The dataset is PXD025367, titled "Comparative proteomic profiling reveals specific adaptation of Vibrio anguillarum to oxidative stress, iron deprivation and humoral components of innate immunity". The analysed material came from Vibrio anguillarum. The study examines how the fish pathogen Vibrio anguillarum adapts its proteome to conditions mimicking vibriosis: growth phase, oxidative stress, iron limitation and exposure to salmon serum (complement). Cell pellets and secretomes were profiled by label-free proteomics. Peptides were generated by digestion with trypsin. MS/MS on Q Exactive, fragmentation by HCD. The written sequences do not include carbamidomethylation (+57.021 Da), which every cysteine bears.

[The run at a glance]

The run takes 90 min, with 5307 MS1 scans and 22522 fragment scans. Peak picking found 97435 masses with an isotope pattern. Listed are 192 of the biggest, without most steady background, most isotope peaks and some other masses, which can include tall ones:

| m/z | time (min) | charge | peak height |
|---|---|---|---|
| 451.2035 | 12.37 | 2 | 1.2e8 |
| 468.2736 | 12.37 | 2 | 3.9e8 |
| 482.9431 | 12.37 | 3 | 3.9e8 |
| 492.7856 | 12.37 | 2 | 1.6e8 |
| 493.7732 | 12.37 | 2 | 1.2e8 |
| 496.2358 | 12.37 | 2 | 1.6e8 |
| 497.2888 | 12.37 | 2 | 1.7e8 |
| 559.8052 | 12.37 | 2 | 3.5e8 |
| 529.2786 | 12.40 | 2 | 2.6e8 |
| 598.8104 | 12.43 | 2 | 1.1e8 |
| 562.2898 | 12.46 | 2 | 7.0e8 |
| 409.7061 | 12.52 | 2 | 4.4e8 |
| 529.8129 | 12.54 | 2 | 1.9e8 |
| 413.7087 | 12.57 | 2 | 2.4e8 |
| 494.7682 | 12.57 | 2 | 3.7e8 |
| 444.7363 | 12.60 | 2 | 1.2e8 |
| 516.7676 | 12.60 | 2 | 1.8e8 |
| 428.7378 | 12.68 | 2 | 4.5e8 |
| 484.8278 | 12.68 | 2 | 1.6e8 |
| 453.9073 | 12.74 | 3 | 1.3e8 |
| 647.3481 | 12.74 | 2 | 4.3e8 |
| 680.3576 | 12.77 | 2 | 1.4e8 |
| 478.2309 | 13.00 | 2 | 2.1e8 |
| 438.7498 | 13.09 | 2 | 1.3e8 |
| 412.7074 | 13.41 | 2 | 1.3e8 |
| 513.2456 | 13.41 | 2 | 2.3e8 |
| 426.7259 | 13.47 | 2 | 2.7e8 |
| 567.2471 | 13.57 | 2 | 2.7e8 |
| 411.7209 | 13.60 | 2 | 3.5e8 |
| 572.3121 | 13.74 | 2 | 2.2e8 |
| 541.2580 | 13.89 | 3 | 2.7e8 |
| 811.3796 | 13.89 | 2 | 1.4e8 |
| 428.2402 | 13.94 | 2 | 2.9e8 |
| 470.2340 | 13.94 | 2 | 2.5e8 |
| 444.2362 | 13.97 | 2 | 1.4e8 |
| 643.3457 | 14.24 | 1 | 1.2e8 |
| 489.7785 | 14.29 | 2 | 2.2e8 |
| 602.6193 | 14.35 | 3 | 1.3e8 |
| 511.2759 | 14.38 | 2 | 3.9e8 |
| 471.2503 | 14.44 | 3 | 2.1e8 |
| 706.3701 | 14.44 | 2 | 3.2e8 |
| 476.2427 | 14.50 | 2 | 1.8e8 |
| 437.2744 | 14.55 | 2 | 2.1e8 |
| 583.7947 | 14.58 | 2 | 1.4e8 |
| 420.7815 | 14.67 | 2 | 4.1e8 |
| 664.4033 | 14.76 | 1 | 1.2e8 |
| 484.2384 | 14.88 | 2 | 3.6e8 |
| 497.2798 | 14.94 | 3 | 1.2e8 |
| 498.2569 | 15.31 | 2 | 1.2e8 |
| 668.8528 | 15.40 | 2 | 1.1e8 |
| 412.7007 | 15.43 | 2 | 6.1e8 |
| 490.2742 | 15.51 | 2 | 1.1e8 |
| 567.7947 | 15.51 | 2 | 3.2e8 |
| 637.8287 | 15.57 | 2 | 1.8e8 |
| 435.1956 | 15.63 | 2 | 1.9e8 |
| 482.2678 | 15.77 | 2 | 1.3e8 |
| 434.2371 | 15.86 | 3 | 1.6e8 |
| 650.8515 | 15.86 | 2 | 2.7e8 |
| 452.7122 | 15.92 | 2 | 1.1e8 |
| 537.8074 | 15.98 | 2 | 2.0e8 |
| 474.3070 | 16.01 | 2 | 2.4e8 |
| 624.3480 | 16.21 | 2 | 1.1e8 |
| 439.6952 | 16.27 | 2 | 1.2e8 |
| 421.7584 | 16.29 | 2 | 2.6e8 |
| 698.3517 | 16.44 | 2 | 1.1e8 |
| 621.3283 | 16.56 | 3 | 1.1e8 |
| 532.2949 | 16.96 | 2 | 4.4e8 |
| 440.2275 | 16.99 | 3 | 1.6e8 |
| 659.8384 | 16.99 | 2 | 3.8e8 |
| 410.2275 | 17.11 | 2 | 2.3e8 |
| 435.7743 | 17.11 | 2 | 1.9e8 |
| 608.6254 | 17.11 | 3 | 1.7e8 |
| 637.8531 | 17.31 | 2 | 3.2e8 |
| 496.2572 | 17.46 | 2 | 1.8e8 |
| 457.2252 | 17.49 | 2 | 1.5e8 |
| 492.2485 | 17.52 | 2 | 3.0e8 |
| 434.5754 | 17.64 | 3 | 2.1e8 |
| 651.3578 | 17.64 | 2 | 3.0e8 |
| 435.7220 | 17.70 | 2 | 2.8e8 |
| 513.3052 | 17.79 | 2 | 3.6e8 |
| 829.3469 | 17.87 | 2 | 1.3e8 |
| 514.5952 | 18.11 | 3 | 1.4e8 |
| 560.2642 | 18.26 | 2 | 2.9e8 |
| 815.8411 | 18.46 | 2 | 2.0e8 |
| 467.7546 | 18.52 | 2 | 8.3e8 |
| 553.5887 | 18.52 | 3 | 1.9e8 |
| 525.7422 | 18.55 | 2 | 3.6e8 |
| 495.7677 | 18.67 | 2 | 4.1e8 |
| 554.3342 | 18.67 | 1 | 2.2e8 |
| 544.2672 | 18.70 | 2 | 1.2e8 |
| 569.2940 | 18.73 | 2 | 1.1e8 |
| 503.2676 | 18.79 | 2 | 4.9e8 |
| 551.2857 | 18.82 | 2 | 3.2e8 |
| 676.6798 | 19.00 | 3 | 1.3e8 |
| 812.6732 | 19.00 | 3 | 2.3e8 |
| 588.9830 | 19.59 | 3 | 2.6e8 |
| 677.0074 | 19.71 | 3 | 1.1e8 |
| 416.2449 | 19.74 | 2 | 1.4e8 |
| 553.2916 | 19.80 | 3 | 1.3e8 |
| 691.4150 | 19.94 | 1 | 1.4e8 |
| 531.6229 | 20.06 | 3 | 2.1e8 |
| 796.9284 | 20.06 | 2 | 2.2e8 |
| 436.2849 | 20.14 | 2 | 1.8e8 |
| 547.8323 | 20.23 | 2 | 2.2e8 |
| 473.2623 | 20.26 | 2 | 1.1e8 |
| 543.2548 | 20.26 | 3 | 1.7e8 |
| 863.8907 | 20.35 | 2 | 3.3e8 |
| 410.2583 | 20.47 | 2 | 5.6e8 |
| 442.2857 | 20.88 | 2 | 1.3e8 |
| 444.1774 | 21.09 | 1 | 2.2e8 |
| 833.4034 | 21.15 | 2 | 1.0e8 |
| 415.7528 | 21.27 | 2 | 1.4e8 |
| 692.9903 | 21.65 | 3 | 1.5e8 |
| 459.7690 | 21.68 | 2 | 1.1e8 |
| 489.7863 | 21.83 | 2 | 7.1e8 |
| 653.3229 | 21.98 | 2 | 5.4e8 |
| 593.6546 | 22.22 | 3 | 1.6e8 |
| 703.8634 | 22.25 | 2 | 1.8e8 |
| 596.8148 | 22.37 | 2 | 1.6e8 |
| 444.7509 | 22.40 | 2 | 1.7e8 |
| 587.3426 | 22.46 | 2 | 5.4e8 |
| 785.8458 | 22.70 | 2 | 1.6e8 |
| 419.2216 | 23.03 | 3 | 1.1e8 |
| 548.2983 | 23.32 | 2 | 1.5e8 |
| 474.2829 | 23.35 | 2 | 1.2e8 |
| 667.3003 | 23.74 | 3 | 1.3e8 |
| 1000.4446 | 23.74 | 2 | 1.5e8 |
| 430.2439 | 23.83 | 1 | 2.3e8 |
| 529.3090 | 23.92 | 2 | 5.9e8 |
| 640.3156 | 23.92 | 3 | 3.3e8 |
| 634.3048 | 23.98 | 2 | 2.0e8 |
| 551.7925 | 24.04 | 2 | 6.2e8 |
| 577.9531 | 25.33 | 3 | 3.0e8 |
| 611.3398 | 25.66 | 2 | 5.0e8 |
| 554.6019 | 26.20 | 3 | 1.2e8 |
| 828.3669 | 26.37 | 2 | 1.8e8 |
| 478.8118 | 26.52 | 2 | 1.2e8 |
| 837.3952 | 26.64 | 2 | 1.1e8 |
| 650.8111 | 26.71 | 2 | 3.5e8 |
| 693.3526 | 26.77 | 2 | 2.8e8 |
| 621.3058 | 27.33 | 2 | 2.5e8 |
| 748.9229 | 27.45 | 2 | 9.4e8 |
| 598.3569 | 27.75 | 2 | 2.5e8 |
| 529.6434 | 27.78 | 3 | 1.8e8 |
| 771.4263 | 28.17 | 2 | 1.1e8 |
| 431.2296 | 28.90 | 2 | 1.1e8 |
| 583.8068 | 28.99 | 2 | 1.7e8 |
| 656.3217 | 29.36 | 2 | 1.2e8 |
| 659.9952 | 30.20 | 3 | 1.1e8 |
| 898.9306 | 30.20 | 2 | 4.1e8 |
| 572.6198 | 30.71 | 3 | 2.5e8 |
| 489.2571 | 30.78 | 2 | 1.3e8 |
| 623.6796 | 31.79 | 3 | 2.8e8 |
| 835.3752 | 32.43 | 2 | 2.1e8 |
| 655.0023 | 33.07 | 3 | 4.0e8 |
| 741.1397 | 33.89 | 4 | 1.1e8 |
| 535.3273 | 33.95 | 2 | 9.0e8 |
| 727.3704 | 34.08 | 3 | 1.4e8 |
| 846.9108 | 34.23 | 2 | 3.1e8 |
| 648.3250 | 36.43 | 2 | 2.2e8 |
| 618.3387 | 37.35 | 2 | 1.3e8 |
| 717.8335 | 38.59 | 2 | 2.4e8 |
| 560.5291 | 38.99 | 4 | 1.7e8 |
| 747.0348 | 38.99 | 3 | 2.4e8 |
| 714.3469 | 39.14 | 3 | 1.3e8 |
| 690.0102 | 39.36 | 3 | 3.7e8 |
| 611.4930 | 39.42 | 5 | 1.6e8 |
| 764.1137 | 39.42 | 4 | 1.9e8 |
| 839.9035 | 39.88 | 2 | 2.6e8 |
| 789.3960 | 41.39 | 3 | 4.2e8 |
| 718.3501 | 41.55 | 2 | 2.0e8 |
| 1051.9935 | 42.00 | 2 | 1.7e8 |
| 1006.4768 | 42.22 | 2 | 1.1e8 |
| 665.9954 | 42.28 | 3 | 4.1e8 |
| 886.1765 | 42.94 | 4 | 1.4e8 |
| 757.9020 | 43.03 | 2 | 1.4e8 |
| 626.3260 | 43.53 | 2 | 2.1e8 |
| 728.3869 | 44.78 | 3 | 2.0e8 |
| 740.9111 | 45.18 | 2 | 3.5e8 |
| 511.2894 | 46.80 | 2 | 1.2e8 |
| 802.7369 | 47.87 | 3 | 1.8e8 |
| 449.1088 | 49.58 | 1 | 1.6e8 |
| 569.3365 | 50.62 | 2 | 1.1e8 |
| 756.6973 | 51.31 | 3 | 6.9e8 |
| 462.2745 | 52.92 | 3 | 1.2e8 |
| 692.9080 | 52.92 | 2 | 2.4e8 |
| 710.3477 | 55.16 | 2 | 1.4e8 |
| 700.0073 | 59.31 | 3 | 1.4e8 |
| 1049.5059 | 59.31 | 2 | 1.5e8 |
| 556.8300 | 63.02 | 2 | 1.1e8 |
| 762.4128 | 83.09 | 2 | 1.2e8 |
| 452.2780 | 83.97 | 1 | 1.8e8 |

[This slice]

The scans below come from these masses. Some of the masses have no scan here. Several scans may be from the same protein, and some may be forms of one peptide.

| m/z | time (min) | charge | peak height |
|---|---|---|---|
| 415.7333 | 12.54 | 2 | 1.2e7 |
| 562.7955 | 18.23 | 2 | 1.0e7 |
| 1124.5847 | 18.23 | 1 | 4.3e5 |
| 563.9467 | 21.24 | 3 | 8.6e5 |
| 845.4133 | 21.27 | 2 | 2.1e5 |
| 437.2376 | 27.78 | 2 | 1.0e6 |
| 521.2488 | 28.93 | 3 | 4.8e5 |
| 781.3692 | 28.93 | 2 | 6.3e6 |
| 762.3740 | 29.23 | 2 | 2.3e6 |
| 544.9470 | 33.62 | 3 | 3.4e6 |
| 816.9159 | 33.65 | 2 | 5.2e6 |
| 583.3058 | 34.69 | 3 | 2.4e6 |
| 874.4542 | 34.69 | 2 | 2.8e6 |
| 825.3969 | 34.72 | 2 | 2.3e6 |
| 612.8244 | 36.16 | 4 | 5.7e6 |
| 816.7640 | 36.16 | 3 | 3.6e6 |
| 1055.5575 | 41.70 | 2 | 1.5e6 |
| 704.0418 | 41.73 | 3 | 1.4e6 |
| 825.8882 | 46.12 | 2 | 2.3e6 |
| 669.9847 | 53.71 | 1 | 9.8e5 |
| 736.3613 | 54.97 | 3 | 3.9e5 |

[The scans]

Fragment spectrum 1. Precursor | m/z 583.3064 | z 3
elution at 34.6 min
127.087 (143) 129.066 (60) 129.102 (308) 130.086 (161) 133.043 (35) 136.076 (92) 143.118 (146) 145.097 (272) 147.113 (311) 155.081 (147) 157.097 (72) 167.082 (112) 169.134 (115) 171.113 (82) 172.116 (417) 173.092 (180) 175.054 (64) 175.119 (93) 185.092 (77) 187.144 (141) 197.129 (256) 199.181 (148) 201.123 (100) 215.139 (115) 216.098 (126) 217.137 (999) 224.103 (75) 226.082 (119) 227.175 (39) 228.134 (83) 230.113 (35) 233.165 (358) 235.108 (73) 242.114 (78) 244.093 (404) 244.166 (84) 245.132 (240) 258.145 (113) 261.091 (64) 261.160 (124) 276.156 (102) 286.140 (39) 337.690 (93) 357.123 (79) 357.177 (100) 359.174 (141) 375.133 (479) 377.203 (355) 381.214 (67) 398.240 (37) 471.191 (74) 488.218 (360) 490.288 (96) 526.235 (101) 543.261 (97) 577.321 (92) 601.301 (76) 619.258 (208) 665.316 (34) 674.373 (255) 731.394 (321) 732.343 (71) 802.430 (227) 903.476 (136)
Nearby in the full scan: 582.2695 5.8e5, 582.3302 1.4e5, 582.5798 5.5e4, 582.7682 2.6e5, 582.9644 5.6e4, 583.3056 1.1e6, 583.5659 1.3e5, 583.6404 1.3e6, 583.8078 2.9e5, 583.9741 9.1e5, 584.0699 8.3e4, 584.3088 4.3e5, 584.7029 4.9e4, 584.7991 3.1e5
Ion assignments:
y1 +K	147.113
y2 +E	276.156
y3 +T	377.203
y4 +I	490.288
y5 +S	577.321
y6 +P	674.373
y6^2	337.690
y7 +G	731.394
y8 +A	802.430
y9 +T	903.476
b2 +MI	245.132
b3 +N	359.174
b4 +E	488.218
b5 +M	619.258
b6 +I	732.343
y1-18	129.102
y1-17	130.086
y2-18	258.145
b4-17	471.191
a2	217.137
int GP-28	127.087
int AG	129.066
int TA-28	145.097
int GP	155.081
int PS-28	157.097
int PS-18	167.082
int TA	173.092
int PS	185.092
int LT-28	187.144
int LT-18	197.129
int IL-28	199.181
int SI	201.123
int LT	215.139
int NE-28	216.098
int GPS-18	224.103
int NE-18	226.082
int IL	227.175
int IN	228.134
int TAG	230.113
int GPS	242.114
int NE	244.093
int EM	261.091
int NEM-18	357.123
int INE	357.177
int NEM	375.133
Putative peptide: MINEMILTAGPSITEK
Estimated probability: 0.99
Not ruled out: nothing close
From: Probable perosamine synthetase (orf40x4, O31009)

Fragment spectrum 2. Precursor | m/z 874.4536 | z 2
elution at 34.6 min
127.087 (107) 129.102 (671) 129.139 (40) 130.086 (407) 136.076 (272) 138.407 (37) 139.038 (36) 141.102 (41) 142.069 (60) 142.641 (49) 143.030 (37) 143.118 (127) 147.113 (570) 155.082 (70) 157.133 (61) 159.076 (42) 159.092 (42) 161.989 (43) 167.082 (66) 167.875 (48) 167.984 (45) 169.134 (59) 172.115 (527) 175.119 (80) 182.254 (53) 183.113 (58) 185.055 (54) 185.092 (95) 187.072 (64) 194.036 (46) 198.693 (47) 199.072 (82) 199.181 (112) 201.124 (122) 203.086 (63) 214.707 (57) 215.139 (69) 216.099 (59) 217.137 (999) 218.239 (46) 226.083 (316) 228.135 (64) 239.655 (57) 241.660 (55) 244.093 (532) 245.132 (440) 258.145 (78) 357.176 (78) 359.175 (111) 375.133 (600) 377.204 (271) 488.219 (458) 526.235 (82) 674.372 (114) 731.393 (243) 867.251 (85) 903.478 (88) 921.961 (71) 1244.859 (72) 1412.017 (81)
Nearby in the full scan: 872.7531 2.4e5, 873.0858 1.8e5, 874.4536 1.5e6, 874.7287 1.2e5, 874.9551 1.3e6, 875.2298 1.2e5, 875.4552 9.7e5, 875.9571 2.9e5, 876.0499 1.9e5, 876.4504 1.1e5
The same neutral mass as scan 1, at another charge and at about the same time. The peaks in common include that scan's b2, b3, b4, y1, y3, y6, y7 and y9.
Ion assignments:
y1 +K	147.113
y3 +TE	377.204
y6 +PSI	674.372
y7 +G	731.393
y9 +TA	903.478
b2 +MI	245.132
b3 +N	359.175
b4 +E	488.219
y1-18	129.102
y1-17	130.086
y2-18	258.145
a2	217.137
int INE	357.176
int NEM	375.133
Putative peptide: MINEMILTAGPSITEK
Estimated probability: 0.99
Not ruled out: nothing close
From: Probable perosamine synthetase (orf40x4, O31009)

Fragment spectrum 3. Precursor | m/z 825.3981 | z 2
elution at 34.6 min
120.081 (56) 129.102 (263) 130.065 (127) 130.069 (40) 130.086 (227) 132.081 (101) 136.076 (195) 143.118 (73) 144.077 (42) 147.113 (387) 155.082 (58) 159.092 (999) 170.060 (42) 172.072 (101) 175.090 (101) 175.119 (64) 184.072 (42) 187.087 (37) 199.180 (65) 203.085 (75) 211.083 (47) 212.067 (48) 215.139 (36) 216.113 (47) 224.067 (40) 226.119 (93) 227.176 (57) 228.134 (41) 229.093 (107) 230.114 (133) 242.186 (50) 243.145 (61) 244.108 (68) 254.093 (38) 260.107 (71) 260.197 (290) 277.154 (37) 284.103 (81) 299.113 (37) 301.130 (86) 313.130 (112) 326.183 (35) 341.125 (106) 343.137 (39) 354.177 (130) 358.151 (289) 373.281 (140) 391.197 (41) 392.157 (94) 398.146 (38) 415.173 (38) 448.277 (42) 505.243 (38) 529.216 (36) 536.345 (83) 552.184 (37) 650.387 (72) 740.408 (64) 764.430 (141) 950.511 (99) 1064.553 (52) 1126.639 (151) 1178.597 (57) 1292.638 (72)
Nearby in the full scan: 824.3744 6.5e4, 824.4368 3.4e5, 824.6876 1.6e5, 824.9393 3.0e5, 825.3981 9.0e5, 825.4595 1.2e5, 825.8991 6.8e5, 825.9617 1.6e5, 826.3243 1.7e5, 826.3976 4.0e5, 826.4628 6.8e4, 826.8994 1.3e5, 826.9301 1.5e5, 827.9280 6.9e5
Ion assignments:
y1 +K	147.113
y2 +L	260.197
y3 +L	373.281
y4 +Y	536.345
y5 +N	650.387
y6 +N	764.430
y7 +W	950.511
y8 +N	1064.553
y9 +N	1178.597
y10 +N	1292.638
b2 +NG	172.072
b3 +W	358.151
y1-18	129.102
y1-17	130.086
y2-18	242.186
b3-17	341.125
a2	144.077
int LL-28	199.180
int GW-28	216.113
int LL	227.176
int NN	229.093
int GW	244.108
int YL	277.154
int WN	301.130
int NNN	343.137
int NYL	391.197
int NNY	392.157
int WNN	415.173
int NNYL	505.243
int WNNN	529.216
imm Y	136.076
imm W	159.092
Putative peptide: NGWNNNWNNYLLK
Estimated probability: 0.99
Not ruled out: nothing close
From: Probable perosamine synthetase (orf40x4, O31009)

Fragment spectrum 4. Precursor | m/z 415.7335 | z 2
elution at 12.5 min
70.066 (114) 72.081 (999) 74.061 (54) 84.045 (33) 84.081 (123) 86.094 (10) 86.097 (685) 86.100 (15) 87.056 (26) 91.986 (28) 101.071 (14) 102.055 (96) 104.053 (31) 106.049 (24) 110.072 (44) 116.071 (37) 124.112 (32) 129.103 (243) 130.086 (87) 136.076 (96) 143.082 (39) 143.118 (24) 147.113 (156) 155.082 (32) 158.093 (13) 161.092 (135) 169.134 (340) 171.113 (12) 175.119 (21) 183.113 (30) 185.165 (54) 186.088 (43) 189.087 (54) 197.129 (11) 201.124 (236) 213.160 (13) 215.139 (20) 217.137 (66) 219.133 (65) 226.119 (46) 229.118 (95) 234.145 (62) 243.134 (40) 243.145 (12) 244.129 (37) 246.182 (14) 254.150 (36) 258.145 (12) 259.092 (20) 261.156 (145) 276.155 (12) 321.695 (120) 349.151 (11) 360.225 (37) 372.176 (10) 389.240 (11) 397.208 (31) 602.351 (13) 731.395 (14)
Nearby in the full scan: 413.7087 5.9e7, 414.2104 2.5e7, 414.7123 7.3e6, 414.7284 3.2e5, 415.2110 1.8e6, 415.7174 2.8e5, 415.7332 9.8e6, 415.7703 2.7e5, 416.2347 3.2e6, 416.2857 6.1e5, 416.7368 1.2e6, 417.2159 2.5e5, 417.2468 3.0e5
Ion assignments:
y1 +K	147.113
y2 +N	261.156
y3 +V	360.225
y5 +EL	602.351
y6 +E	731.395
b2 +VE	229.118
y1-18	129.103
y1-17	130.086
y2-18	243.145
y2-17	244.129
a2	201.124
int LV-28	185.165
int LV	213.160
int EL-28	215.139
int EL	243.134
int EE	259.092
int EEL	372.176
imm V	72.081
imm E-18	84.045
imm K-17	84.081
imm L/I	86.097
imm N	87.056
imm E	102.055
Putative peptide: VEELVNK
Estimated probability: 0.75
Not ruled out: nothing close
From: Probable perosamine synthetase (orf40x4, O31009), if the peptide is right

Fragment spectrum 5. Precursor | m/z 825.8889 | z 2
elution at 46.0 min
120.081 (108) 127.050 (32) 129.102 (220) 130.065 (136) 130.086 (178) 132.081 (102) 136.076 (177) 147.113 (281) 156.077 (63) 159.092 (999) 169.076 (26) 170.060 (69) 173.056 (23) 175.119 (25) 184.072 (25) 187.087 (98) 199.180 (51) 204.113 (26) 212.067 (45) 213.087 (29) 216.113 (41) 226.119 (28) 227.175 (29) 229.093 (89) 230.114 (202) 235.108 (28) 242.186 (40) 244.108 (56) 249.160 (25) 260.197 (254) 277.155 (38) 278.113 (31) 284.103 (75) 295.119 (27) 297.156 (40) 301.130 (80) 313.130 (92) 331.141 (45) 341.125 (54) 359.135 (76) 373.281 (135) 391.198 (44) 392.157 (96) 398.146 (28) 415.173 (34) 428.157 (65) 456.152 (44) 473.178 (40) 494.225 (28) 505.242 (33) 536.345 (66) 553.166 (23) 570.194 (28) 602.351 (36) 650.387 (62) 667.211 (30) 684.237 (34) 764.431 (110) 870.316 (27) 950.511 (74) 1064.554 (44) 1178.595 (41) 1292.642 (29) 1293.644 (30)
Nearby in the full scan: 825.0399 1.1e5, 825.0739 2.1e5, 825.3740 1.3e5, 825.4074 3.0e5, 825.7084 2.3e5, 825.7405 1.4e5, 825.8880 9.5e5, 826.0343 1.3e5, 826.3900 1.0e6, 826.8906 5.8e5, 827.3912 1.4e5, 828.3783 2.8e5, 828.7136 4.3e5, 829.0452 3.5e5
Against scan 3, the neutral mass is about 0.98 Da heavier. Shared peaks include that scan's y3, y4, y5, y6, y7, y8, y9 and y10. Moved by the same mass: scan 3's b2 to 173.056, b3 to 359.135.
Ion assignments:
y1 +K	147.113
y2 +L	260.197
y3 +L	373.281
y4 +Y	536.345
y5 +N	650.387
y6 +N	764.431
y7 +W	950.511
y8 +N	1064.554
y9 +N	1178.595
y10 +N	1292.642
b2 +N(+0.98)G	173.056
b3 +W	359.135
b4 +N	473.178
y1-18	129.102
y1-17	130.086
y2-18	242.186
b3-18	341.125
b4-17	456.152
b5-17	570.194
b6-17	684.237
b7-17	870.316
a3	331.141
int LL-28	199.180
int GW-28	216.113
int LL	227.175
int NN	229.093
int GW	244.108
int YL-28	249.160
int YL	277.155
int NY	278.113
int WN	301.130
int NYL	391.198
int NNY	392.157
int WNN	415.173
int NNYL	505.242
imm Y	136.076
imm W	159.092
y10 13C	1293.644
Putative peptide: N(+0.98)GWNNNWNNYLLK
Estimated probability: 0.95
Not ruled out: nothing close
From: Probable perosamine synthetase (orf40x4, O31009)

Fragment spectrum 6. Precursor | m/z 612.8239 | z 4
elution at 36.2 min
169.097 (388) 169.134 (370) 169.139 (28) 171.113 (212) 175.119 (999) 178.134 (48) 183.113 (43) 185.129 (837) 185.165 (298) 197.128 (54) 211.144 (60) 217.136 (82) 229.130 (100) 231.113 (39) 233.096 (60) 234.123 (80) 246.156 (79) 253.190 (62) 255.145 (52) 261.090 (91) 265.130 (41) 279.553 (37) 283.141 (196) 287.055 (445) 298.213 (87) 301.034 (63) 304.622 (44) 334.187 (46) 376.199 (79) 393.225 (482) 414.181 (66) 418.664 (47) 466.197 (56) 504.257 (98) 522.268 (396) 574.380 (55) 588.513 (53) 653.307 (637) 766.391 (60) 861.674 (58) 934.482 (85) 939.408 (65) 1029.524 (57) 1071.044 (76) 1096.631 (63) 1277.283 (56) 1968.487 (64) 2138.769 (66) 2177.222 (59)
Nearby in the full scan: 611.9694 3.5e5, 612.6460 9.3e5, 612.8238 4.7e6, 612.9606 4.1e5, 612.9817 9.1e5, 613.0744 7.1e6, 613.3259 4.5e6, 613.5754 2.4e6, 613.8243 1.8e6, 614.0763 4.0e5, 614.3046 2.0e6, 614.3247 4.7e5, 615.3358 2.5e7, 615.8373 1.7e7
Ion assignments:
y1 +R	175.119
y2 +A	246.156
y3 +F	393.225
y4 +E	522.268
y5 +M	653.307
y6 +I	766.391
y8 +PA	934.482
b2 +AI	185.129
b3 +L	298.213
y2-17	229.130
y3-17	376.199
y4-18	504.257
int PA	169.097
int PV-28	169.134
int PV	197.128
int LP	211.144
int ME-28	233.096
int ME	261.090
int PAN	283.141
int PVH	334.187
int PANM	414.181
Putative peptide: AILPVHIYGHPANMPAIMEFAR
Estimated probability: 0.90
Not ruled out: nothing close
From: Probable perosamine synthetase (orf40x4, O31009)

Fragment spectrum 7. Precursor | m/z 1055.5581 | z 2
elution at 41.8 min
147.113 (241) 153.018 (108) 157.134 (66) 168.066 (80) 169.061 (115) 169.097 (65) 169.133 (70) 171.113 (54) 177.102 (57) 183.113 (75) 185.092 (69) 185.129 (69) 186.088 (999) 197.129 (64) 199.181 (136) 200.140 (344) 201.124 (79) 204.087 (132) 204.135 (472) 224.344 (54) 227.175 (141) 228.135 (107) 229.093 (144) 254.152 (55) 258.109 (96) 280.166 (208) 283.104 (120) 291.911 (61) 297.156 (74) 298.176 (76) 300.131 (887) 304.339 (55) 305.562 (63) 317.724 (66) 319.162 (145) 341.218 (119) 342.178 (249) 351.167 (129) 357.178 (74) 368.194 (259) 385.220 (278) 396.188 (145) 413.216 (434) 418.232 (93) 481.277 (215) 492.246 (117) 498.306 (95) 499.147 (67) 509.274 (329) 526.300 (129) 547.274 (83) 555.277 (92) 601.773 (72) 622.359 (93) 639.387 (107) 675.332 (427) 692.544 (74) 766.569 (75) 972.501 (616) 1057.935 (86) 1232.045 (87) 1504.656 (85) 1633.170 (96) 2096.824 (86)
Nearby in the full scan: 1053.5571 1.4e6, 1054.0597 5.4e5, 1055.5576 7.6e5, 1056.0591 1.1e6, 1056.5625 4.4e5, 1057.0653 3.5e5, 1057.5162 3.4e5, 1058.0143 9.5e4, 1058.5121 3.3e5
Ion assignments:
y1 +K	147.113
y2 +G	204.135
y3 +D	319.162
y4 +V	418.232
y5 +E	547.274
y7 +GA	675.332
y10 +PSI	972.501
b2 +AN	186.088
b3 +N	300.131
b4 +I	413.216
b5 +L	526.300
b6 +I	639.387
b2-17	169.061
b3-17	283.104
b4-17	396.188
b5-17	509.274
b6-17	622.359
a4	385.220
a5	498.306
int AP	169.097
int IG	171.113
int SI-18	183.113
int PS	185.092
int IL-28	199.181
int NI-28	200.140
int SI	201.124
int IL	227.175
int NI	228.135
int NN	229.093
int DAA	258.109
int PSI-18	280.166
int PSI	298.176
int NIL	341.218
int NNI	342.178
int GAEV	357.178
int PSIGAE	555.277
Putative peptide: ANNILIIEDAAPSIGAEVDGK
Estimated probability: 0.99
Not ruled out: nothing close
From: Probable perosamine synthetase (orf40x4, O31009)

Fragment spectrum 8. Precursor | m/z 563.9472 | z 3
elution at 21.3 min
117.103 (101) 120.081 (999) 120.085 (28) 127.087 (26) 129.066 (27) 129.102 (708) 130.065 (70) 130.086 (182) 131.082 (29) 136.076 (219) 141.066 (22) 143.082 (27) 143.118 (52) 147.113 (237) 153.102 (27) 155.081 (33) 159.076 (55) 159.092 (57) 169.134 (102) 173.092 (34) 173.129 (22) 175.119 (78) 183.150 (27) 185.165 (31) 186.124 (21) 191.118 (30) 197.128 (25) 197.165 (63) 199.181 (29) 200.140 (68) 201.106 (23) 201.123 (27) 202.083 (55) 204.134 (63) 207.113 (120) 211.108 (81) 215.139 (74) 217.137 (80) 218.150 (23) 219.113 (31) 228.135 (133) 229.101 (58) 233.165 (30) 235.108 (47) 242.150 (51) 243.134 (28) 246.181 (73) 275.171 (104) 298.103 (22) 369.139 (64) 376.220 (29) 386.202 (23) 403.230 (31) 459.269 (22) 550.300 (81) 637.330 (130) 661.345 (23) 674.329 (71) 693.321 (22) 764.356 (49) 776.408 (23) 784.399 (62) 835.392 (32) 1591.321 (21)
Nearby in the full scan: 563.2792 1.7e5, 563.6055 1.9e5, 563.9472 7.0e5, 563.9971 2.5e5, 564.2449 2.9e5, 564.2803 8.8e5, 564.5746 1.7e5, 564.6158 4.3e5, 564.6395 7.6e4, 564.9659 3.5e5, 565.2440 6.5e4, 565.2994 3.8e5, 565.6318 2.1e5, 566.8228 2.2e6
Ion assignments:
y1 +K	147.113
y2 +A	218.150
y3 +G	275.171
y4 +Q	403.230
y5 +F	550.300
y6 +S	637.330
y7 +F	784.399
b7	693.321
b8 +A	764.356
b9 +A	835.392
y1-18	129.102
y1-17	130.086
y2-18	200.140
y2-17	201.123
y4-17	386.202
imm F	120.081
Putative peptide: KTGSFGDAAAFSFQGAK
Estimated probability: 0.99
Not ruled out: nothing close
From: Probable perosamine synthetase (orf40x4, O31009)

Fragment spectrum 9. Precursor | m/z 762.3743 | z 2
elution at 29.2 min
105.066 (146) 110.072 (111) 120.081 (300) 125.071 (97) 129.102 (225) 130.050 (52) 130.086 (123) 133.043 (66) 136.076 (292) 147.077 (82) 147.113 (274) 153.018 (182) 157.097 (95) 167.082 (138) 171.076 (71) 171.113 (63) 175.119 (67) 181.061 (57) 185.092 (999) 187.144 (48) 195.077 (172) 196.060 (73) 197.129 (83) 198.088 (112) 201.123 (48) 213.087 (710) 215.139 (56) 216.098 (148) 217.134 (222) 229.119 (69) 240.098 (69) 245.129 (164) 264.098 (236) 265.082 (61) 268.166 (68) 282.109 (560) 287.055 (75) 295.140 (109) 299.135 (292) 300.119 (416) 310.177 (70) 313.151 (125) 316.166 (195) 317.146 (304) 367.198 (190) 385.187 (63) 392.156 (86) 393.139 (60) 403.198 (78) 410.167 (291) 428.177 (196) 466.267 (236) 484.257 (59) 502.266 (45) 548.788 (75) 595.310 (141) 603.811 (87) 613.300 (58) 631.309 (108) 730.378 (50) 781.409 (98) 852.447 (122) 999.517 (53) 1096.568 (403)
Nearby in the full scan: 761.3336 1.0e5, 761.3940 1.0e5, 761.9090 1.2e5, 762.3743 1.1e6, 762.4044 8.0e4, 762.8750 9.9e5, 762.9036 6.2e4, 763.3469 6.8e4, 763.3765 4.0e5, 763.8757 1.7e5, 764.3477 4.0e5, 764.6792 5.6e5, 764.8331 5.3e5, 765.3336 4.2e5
Ion assignments:
y1 +K	147.113
y2 +Y	310.177
y3 +G	367.198
y4 +V	466.267
y5 +E	595.310
y7 +SV	781.409
y8 +A	852.447
y9 +F	999.517
y10 +P	1096.568
y10^2	548.788
b2 +DP	213.087
b3 +S	300.119
b4 +Q	428.177
y1-18	129.102
y1-17	130.086
y11-18^2	603.811
b2-18	195.077
b3-18	282.109
b4-18	410.167
a2	185.092
int VG	157.097
int SQ-18	198.088
int VE-28	201.123
int SQ	216.098
int PF-28	217.134
int VE	229.119
int PF	245.129
int PSQ-18	295.140
int PSQ	313.151
int PFA	316.166
int PFAS	403.198
int PFASV	502.266
int PFASVE	631.309
imm F	120.081
imm Y	136.076
Putative peptide: DPSQPFASVEVGYK
Estimated probability: 0.99
Not ruled out: nothing close
From: Probable perosamine synthetase (orf40x4, O31009)

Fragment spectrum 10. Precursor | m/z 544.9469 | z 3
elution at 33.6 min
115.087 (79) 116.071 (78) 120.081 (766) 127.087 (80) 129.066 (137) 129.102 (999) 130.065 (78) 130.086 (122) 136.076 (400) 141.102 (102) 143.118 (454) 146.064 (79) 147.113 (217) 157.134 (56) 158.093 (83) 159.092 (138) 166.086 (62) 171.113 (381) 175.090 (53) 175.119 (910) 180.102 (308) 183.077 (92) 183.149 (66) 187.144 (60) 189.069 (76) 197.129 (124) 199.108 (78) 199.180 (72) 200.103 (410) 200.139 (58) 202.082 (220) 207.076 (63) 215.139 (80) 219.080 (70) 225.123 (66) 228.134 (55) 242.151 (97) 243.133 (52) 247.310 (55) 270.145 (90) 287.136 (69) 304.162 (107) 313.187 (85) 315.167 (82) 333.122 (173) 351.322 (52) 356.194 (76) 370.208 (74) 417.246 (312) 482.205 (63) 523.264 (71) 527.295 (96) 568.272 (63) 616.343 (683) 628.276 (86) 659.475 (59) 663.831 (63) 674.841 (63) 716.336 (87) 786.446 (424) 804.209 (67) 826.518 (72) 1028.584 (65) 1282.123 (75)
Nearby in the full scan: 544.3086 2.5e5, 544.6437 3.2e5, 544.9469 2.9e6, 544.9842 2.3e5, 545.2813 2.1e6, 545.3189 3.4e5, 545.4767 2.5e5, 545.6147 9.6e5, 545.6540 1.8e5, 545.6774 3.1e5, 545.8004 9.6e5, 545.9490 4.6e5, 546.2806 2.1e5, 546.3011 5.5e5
Ion assignments:
y1 +R	175.119
y2 +E	304.162
y3 +I	417.246
y5 +AQ	616.343
y7 +GL	786.446
b2 +MS	219.080
b3 +N	333.122
b7	716.336
y1-17	158.093
y2-17	287.136
y4-18	527.295
b6-17	628.276
int GLA	242.151
int LQA	313.187
int SNL	315.167
int NLQ	356.194
int GLAQ	370.208
Putative peptide: MSNLQAAMGLAQIER
Estimated probability: 0.99
Not ruled out: nothing close
From: Probable perosamine synthetase (orf40x4, O31009)

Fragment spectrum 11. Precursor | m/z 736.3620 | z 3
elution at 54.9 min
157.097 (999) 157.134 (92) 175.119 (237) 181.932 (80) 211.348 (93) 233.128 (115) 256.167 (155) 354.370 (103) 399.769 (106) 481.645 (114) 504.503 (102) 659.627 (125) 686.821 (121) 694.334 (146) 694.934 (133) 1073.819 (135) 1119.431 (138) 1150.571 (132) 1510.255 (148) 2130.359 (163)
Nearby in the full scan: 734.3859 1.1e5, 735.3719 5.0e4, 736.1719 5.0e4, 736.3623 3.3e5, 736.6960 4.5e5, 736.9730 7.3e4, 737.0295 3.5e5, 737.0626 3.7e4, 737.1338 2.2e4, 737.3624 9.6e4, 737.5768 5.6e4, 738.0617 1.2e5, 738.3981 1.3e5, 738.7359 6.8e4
Ion assignments: no ion series assigned
Putative peptide: no reliable match

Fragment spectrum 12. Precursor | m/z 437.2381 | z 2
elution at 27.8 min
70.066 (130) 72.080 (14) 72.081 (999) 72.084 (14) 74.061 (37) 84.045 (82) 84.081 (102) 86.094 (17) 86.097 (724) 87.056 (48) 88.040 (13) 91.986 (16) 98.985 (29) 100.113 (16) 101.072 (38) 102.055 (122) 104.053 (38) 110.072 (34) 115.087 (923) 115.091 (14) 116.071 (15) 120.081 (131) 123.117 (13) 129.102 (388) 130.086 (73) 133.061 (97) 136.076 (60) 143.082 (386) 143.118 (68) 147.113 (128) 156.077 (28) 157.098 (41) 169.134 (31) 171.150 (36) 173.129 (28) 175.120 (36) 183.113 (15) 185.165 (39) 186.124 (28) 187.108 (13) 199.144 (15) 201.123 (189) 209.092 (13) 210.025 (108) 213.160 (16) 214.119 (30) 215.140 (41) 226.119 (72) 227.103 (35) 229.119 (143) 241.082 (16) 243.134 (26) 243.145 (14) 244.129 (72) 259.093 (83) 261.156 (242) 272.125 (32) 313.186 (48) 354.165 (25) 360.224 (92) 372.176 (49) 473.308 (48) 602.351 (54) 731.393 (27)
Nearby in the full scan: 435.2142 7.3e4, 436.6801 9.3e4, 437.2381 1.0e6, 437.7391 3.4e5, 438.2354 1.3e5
Ion assignments:
y1 +K	147.113
y2 +N	261.156
y3 +V	360.224
y4 +L	473.308
y5 +E	602.351
y6 +E	731.393
b1 +(+43.01)-V	143.082
b2 +E	272.125
y1-18	129.102
y1-17	130.086
y2-18	243.145
a1	115.087
a2	244.129
int LV-28	185.165
int VN-28	186.124
int LV	213.160
int VN	214.119
int EL-28	215.140
int EE-18	241.082
int EL	243.134
int EE	259.093
int EEL-18	354.165
int EEL	372.176
imm V	72.081
imm E-18	84.045
imm K-17	84.081
imm L/I	86.097
imm N	87.056
imm E	102.055
Putative peptide: (+43.01)-VEELVNK
Estimated probability: 0.90
Not ruled out: nothing close
From: Probable perosamine synthetase (orf40x4, O31009)

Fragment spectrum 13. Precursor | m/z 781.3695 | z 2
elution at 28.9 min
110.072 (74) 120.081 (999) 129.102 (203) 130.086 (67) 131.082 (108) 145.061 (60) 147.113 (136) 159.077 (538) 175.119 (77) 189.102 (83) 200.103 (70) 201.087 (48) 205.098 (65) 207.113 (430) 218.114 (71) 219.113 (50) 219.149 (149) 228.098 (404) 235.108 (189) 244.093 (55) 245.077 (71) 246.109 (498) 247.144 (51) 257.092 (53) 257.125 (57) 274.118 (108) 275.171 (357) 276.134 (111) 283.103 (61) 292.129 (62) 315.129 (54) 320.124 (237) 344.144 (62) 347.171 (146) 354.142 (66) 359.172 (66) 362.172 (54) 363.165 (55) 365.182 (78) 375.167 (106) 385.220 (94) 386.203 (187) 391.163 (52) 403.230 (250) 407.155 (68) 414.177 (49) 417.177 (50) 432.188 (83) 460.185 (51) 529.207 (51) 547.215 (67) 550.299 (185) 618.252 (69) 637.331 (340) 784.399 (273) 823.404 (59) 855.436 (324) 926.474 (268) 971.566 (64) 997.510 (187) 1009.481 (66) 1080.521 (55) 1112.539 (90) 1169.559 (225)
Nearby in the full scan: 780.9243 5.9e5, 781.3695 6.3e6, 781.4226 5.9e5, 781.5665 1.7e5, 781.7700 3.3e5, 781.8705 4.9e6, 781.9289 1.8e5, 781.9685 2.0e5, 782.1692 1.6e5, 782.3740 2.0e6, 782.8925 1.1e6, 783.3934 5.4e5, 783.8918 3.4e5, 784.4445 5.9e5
Relative to scan 8, this peptide measures about 128.10 Da lighter. Shared peaks include that scan's y1, y3, y4, y5, y6 and y7.
Ion assignments:
y1 +K	147.113
y3 +GA	275.171
y4 +Q	403.230
y5 +F	550.299
y6 +S	637.331
y7 +F	784.399
y8 +A	855.436
y9 +A	926.474
y10 +A	997.510
y11 +D	1112.539
y12 +G	1169.559
b2 +TG	159.077
b3 +S	246.109
y1-18	129.102
y1-17	130.086
y4-18	385.220
y4-17	386.203
b3-18	228.098
b4-18	375.167
b5-18	432.188
b6-18	547.215
b7-18	618.252
a2	131.082
a3	218.114
int GS	145.061
int FG	205.098
int SF-28	207.113
int AF	219.113
int SF	235.108
int GDA	244.093
int QGA	257.125
int GSF-18	274.118
int FQ	276.134
int GSF	292.129
int GDAA	315.129
int FGD	320.124
int SFQ	363.165
int FGDA	391.163
int SFGD	407.155
imm F	120.081
Putative peptide: TGSFGDAAAFSFQGAK
Estimated probability: 0.99
Not ruled out: nothing close
From: Probable perosamine synthetase (orf40x4, O31009)

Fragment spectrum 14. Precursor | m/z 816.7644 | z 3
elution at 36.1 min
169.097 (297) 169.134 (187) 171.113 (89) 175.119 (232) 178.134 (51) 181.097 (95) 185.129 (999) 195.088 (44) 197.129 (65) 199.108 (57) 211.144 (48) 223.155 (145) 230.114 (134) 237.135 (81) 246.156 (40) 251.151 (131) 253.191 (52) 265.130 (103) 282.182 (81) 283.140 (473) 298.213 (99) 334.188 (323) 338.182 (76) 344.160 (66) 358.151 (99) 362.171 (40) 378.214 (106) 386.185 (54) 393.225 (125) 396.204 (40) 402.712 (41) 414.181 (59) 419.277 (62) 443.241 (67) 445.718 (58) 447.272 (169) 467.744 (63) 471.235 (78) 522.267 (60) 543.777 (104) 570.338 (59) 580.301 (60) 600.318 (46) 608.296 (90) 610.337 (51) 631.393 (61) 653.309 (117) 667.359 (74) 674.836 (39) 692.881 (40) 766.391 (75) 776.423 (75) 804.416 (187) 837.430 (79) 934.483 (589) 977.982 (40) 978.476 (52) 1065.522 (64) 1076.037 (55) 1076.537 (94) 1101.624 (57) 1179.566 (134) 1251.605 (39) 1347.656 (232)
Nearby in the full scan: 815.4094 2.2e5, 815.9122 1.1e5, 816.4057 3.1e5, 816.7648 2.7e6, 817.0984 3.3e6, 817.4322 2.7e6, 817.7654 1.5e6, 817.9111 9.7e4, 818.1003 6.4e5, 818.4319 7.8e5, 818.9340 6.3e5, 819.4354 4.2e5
Same neutral mass as scan 6, in a different charge state and at about the same time. The peaks in common include scan 6's b3, y1, y2, y3, y4, y5, y6 and y8.
Ion assignments:
y1 +R	175.119
y2 +A	246.156
y3 +F	393.225
y4 +E	522.267
y5 +M	653.309
y6 +I	766.391
y7 +A	837.430
y8 +P	934.483
y8^2	467.744
y9 +M	1065.522
y10 +N	1179.566
y12 +PA	1347.656
y17^2	977.982
y19^2 +PV	1076.037
b2 +AI	185.129
b3 +L	298.213
b6 +PVH	631.393
b10	1101.624
int PA	169.097
int PV-28	169.134
int GH	195.088
int PV	197.129
int LP	211.144
int HI-28	223.155
int VH	237.135
int HI	251.151
int PAI	282.182
int PAN	283.140
int PVH	334.188
int YGH	358.151
int PANM	414.181
int LPVH	447.272
int HIYG	471.235
int PVHIY	610.337
int PVHIYG	667.359
y17^2 13C	978.476
y19^2 13C	1076.537
Putative peptide: AILPVHIYGHPANMPAIMEFAR
Estimated probability: 0.99
Not ruled out: nothing close
From: Probable perosamine synthetase (orf40x4, O31009)

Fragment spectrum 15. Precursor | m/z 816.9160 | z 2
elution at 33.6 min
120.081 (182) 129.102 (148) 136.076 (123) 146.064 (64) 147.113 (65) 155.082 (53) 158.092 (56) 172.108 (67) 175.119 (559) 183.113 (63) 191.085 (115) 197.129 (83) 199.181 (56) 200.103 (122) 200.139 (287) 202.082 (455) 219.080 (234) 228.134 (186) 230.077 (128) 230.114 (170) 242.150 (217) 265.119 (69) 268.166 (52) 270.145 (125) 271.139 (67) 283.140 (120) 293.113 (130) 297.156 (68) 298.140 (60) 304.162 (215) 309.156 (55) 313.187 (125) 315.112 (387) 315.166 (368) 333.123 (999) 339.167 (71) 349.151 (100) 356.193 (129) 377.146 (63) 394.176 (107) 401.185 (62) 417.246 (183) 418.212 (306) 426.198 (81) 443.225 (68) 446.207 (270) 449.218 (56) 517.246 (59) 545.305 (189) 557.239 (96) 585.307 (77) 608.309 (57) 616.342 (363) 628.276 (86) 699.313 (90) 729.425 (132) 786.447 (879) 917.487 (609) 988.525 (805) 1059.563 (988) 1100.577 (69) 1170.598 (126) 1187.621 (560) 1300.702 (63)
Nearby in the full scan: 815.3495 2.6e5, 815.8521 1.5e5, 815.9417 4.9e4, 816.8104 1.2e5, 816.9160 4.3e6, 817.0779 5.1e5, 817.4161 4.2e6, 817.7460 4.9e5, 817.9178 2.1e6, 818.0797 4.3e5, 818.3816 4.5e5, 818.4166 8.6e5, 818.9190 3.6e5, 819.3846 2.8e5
Same neutral mass as scan 10, at another charge and at about the same time. Recurring here: scan 10's b2, b3, y1, y2, y3, y5 and y7.
Ion assignments:
y1 +R	175.119
y2 +E	304.162
y3 +I	417.246
y4 +Q	545.305
y5 +A	616.342
y6 +L	729.425
y7 +G	786.447
y8 +M	917.487
y9 +A	988.525
y10 +A	1059.563
y11 +Q	1187.621
y12 +L	1300.702
b2 +MS	219.080
b3 +N	333.123
b4 +L	446.207
y1-17	158.092
y11-17	1170.598
y11-18^2	585.307
b3-18	315.112
b5-17	557.239
b6-17	628.276
b7-17	699.313
a2	191.085
a4	418.212
int QA-28	172.108
int QA	200.103
int NL-28	200.139
int SN	202.082
int NL	228.134
int LQ	242.150
int QAA	271.139
int SNL-18	297.156
int LQA	313.187
int SNL	315.166
int NLQ	356.193
int SNLQ	443.225
Putative peptide: MSNLQAAMGLAQIER
Estimated probability: 0.99
Not ruled out: nothing close
From: Probable perosamine synthetase (orf40x4, O31009)

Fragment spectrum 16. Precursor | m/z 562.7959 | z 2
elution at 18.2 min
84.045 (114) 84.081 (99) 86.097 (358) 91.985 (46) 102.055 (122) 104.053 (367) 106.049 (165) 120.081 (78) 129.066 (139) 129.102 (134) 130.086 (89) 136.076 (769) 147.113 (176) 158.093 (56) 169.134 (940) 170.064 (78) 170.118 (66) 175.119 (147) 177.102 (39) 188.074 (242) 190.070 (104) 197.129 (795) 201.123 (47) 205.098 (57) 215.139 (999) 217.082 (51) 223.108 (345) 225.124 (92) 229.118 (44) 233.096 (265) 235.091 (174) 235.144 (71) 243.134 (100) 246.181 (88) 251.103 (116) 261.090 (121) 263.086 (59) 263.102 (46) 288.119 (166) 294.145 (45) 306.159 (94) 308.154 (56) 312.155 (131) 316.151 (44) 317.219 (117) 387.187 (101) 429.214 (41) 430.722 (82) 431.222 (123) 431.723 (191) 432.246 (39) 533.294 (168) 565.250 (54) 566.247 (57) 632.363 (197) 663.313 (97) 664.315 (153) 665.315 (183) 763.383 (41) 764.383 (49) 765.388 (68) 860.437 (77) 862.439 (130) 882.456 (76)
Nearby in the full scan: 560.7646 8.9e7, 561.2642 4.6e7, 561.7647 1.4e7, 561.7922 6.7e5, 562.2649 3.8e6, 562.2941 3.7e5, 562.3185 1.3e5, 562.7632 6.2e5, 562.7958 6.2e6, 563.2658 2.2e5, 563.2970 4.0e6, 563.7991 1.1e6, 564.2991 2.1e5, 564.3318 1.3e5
Ion assignments:
y1 +K	147.113
y2 +V	246.181
y3 +A	317.219
y4 +D	432.246
y5 +T	533.294
y6 +V	632.363
y8 +SY	882.456
b2 +EI	243.134
y1-18	129.102
y1-17	130.086
b2-18	225.124
b3-18	312.155
a1	102.055
a2	215.139
int TDA	288.119
int VTD	316.151
int VTDA	387.187
imm E-18	84.045
imm K-17	84.081
imm L/I	86.097
imm Y	136.076
Putative peptide: EISYVTDAVK
Estimated probability: 0.99
Not ruled out: nothing close
From: Probable perosamine synthetase (orf40x4, O31009)

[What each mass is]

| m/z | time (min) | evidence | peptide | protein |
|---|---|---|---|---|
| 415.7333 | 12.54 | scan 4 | VEELVNK (uncertain) | orf40x4, if the peptide is right |
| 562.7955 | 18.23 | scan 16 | EISYVTDAVK | orf40x4 |
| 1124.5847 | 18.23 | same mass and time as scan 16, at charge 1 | EISYVTDAVK | orf40x4 |
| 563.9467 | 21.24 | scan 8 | KTGSFGDAAAFSFQGAK | orf40x4 |
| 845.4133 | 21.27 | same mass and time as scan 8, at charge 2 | KTGSFGDAAAFSFQGAK | orf40x4 |
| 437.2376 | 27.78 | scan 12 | (+43.01)-VEELVNK | orf40x4 |
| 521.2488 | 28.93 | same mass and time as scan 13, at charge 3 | TGSFGDAAAFSFQGAK | orf40x4 |
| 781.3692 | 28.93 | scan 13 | TGSFGDAAAFSFQGAK | orf40x4 |
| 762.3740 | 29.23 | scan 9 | DPSQPFASVEVGYK | orf40x4 |
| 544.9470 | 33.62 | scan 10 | MSNLQAAMGLAQIER | orf40x4 |
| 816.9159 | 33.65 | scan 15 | MSNLQAAMGLAQIER | orf40x4 |
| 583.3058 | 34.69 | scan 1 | MINEMILTAGPSITEK | orf40x4 |
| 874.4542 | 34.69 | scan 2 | MINEMILTAGPSITEK | orf40x4 |
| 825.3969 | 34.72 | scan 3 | NGWNNNWNNYLLK | orf40x4 |
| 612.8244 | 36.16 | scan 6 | AILPVHIYGHPANMPAIMEFAR | orf40x4 |
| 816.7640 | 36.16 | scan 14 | AILPVHIYGHPANMPAIMEFAR | orf40x4 |
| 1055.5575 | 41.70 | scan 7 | ANNILIIEDAAPSIGAEVDGK | orf40x4 |
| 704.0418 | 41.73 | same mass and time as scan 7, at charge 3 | ANNILIIEDAAPSIGAEVDGK | orf40x4 |
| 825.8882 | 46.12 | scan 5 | N(+0.98)GWNNNWNNYLLK | orf40x4 |
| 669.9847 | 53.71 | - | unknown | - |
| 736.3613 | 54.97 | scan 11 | unknown | - |

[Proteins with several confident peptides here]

- Scans 1, 2, 3, 5, 6, 7, 8, 9, 10, 12, 13, 14, 15 and 16: 10 peptides of Probable perosamine synthetase (orf40x4, O31009). These scans cover residues 1-39, 126-185, 215-228 and 231-252 of its 369 residues. Scan 4 may belong here too.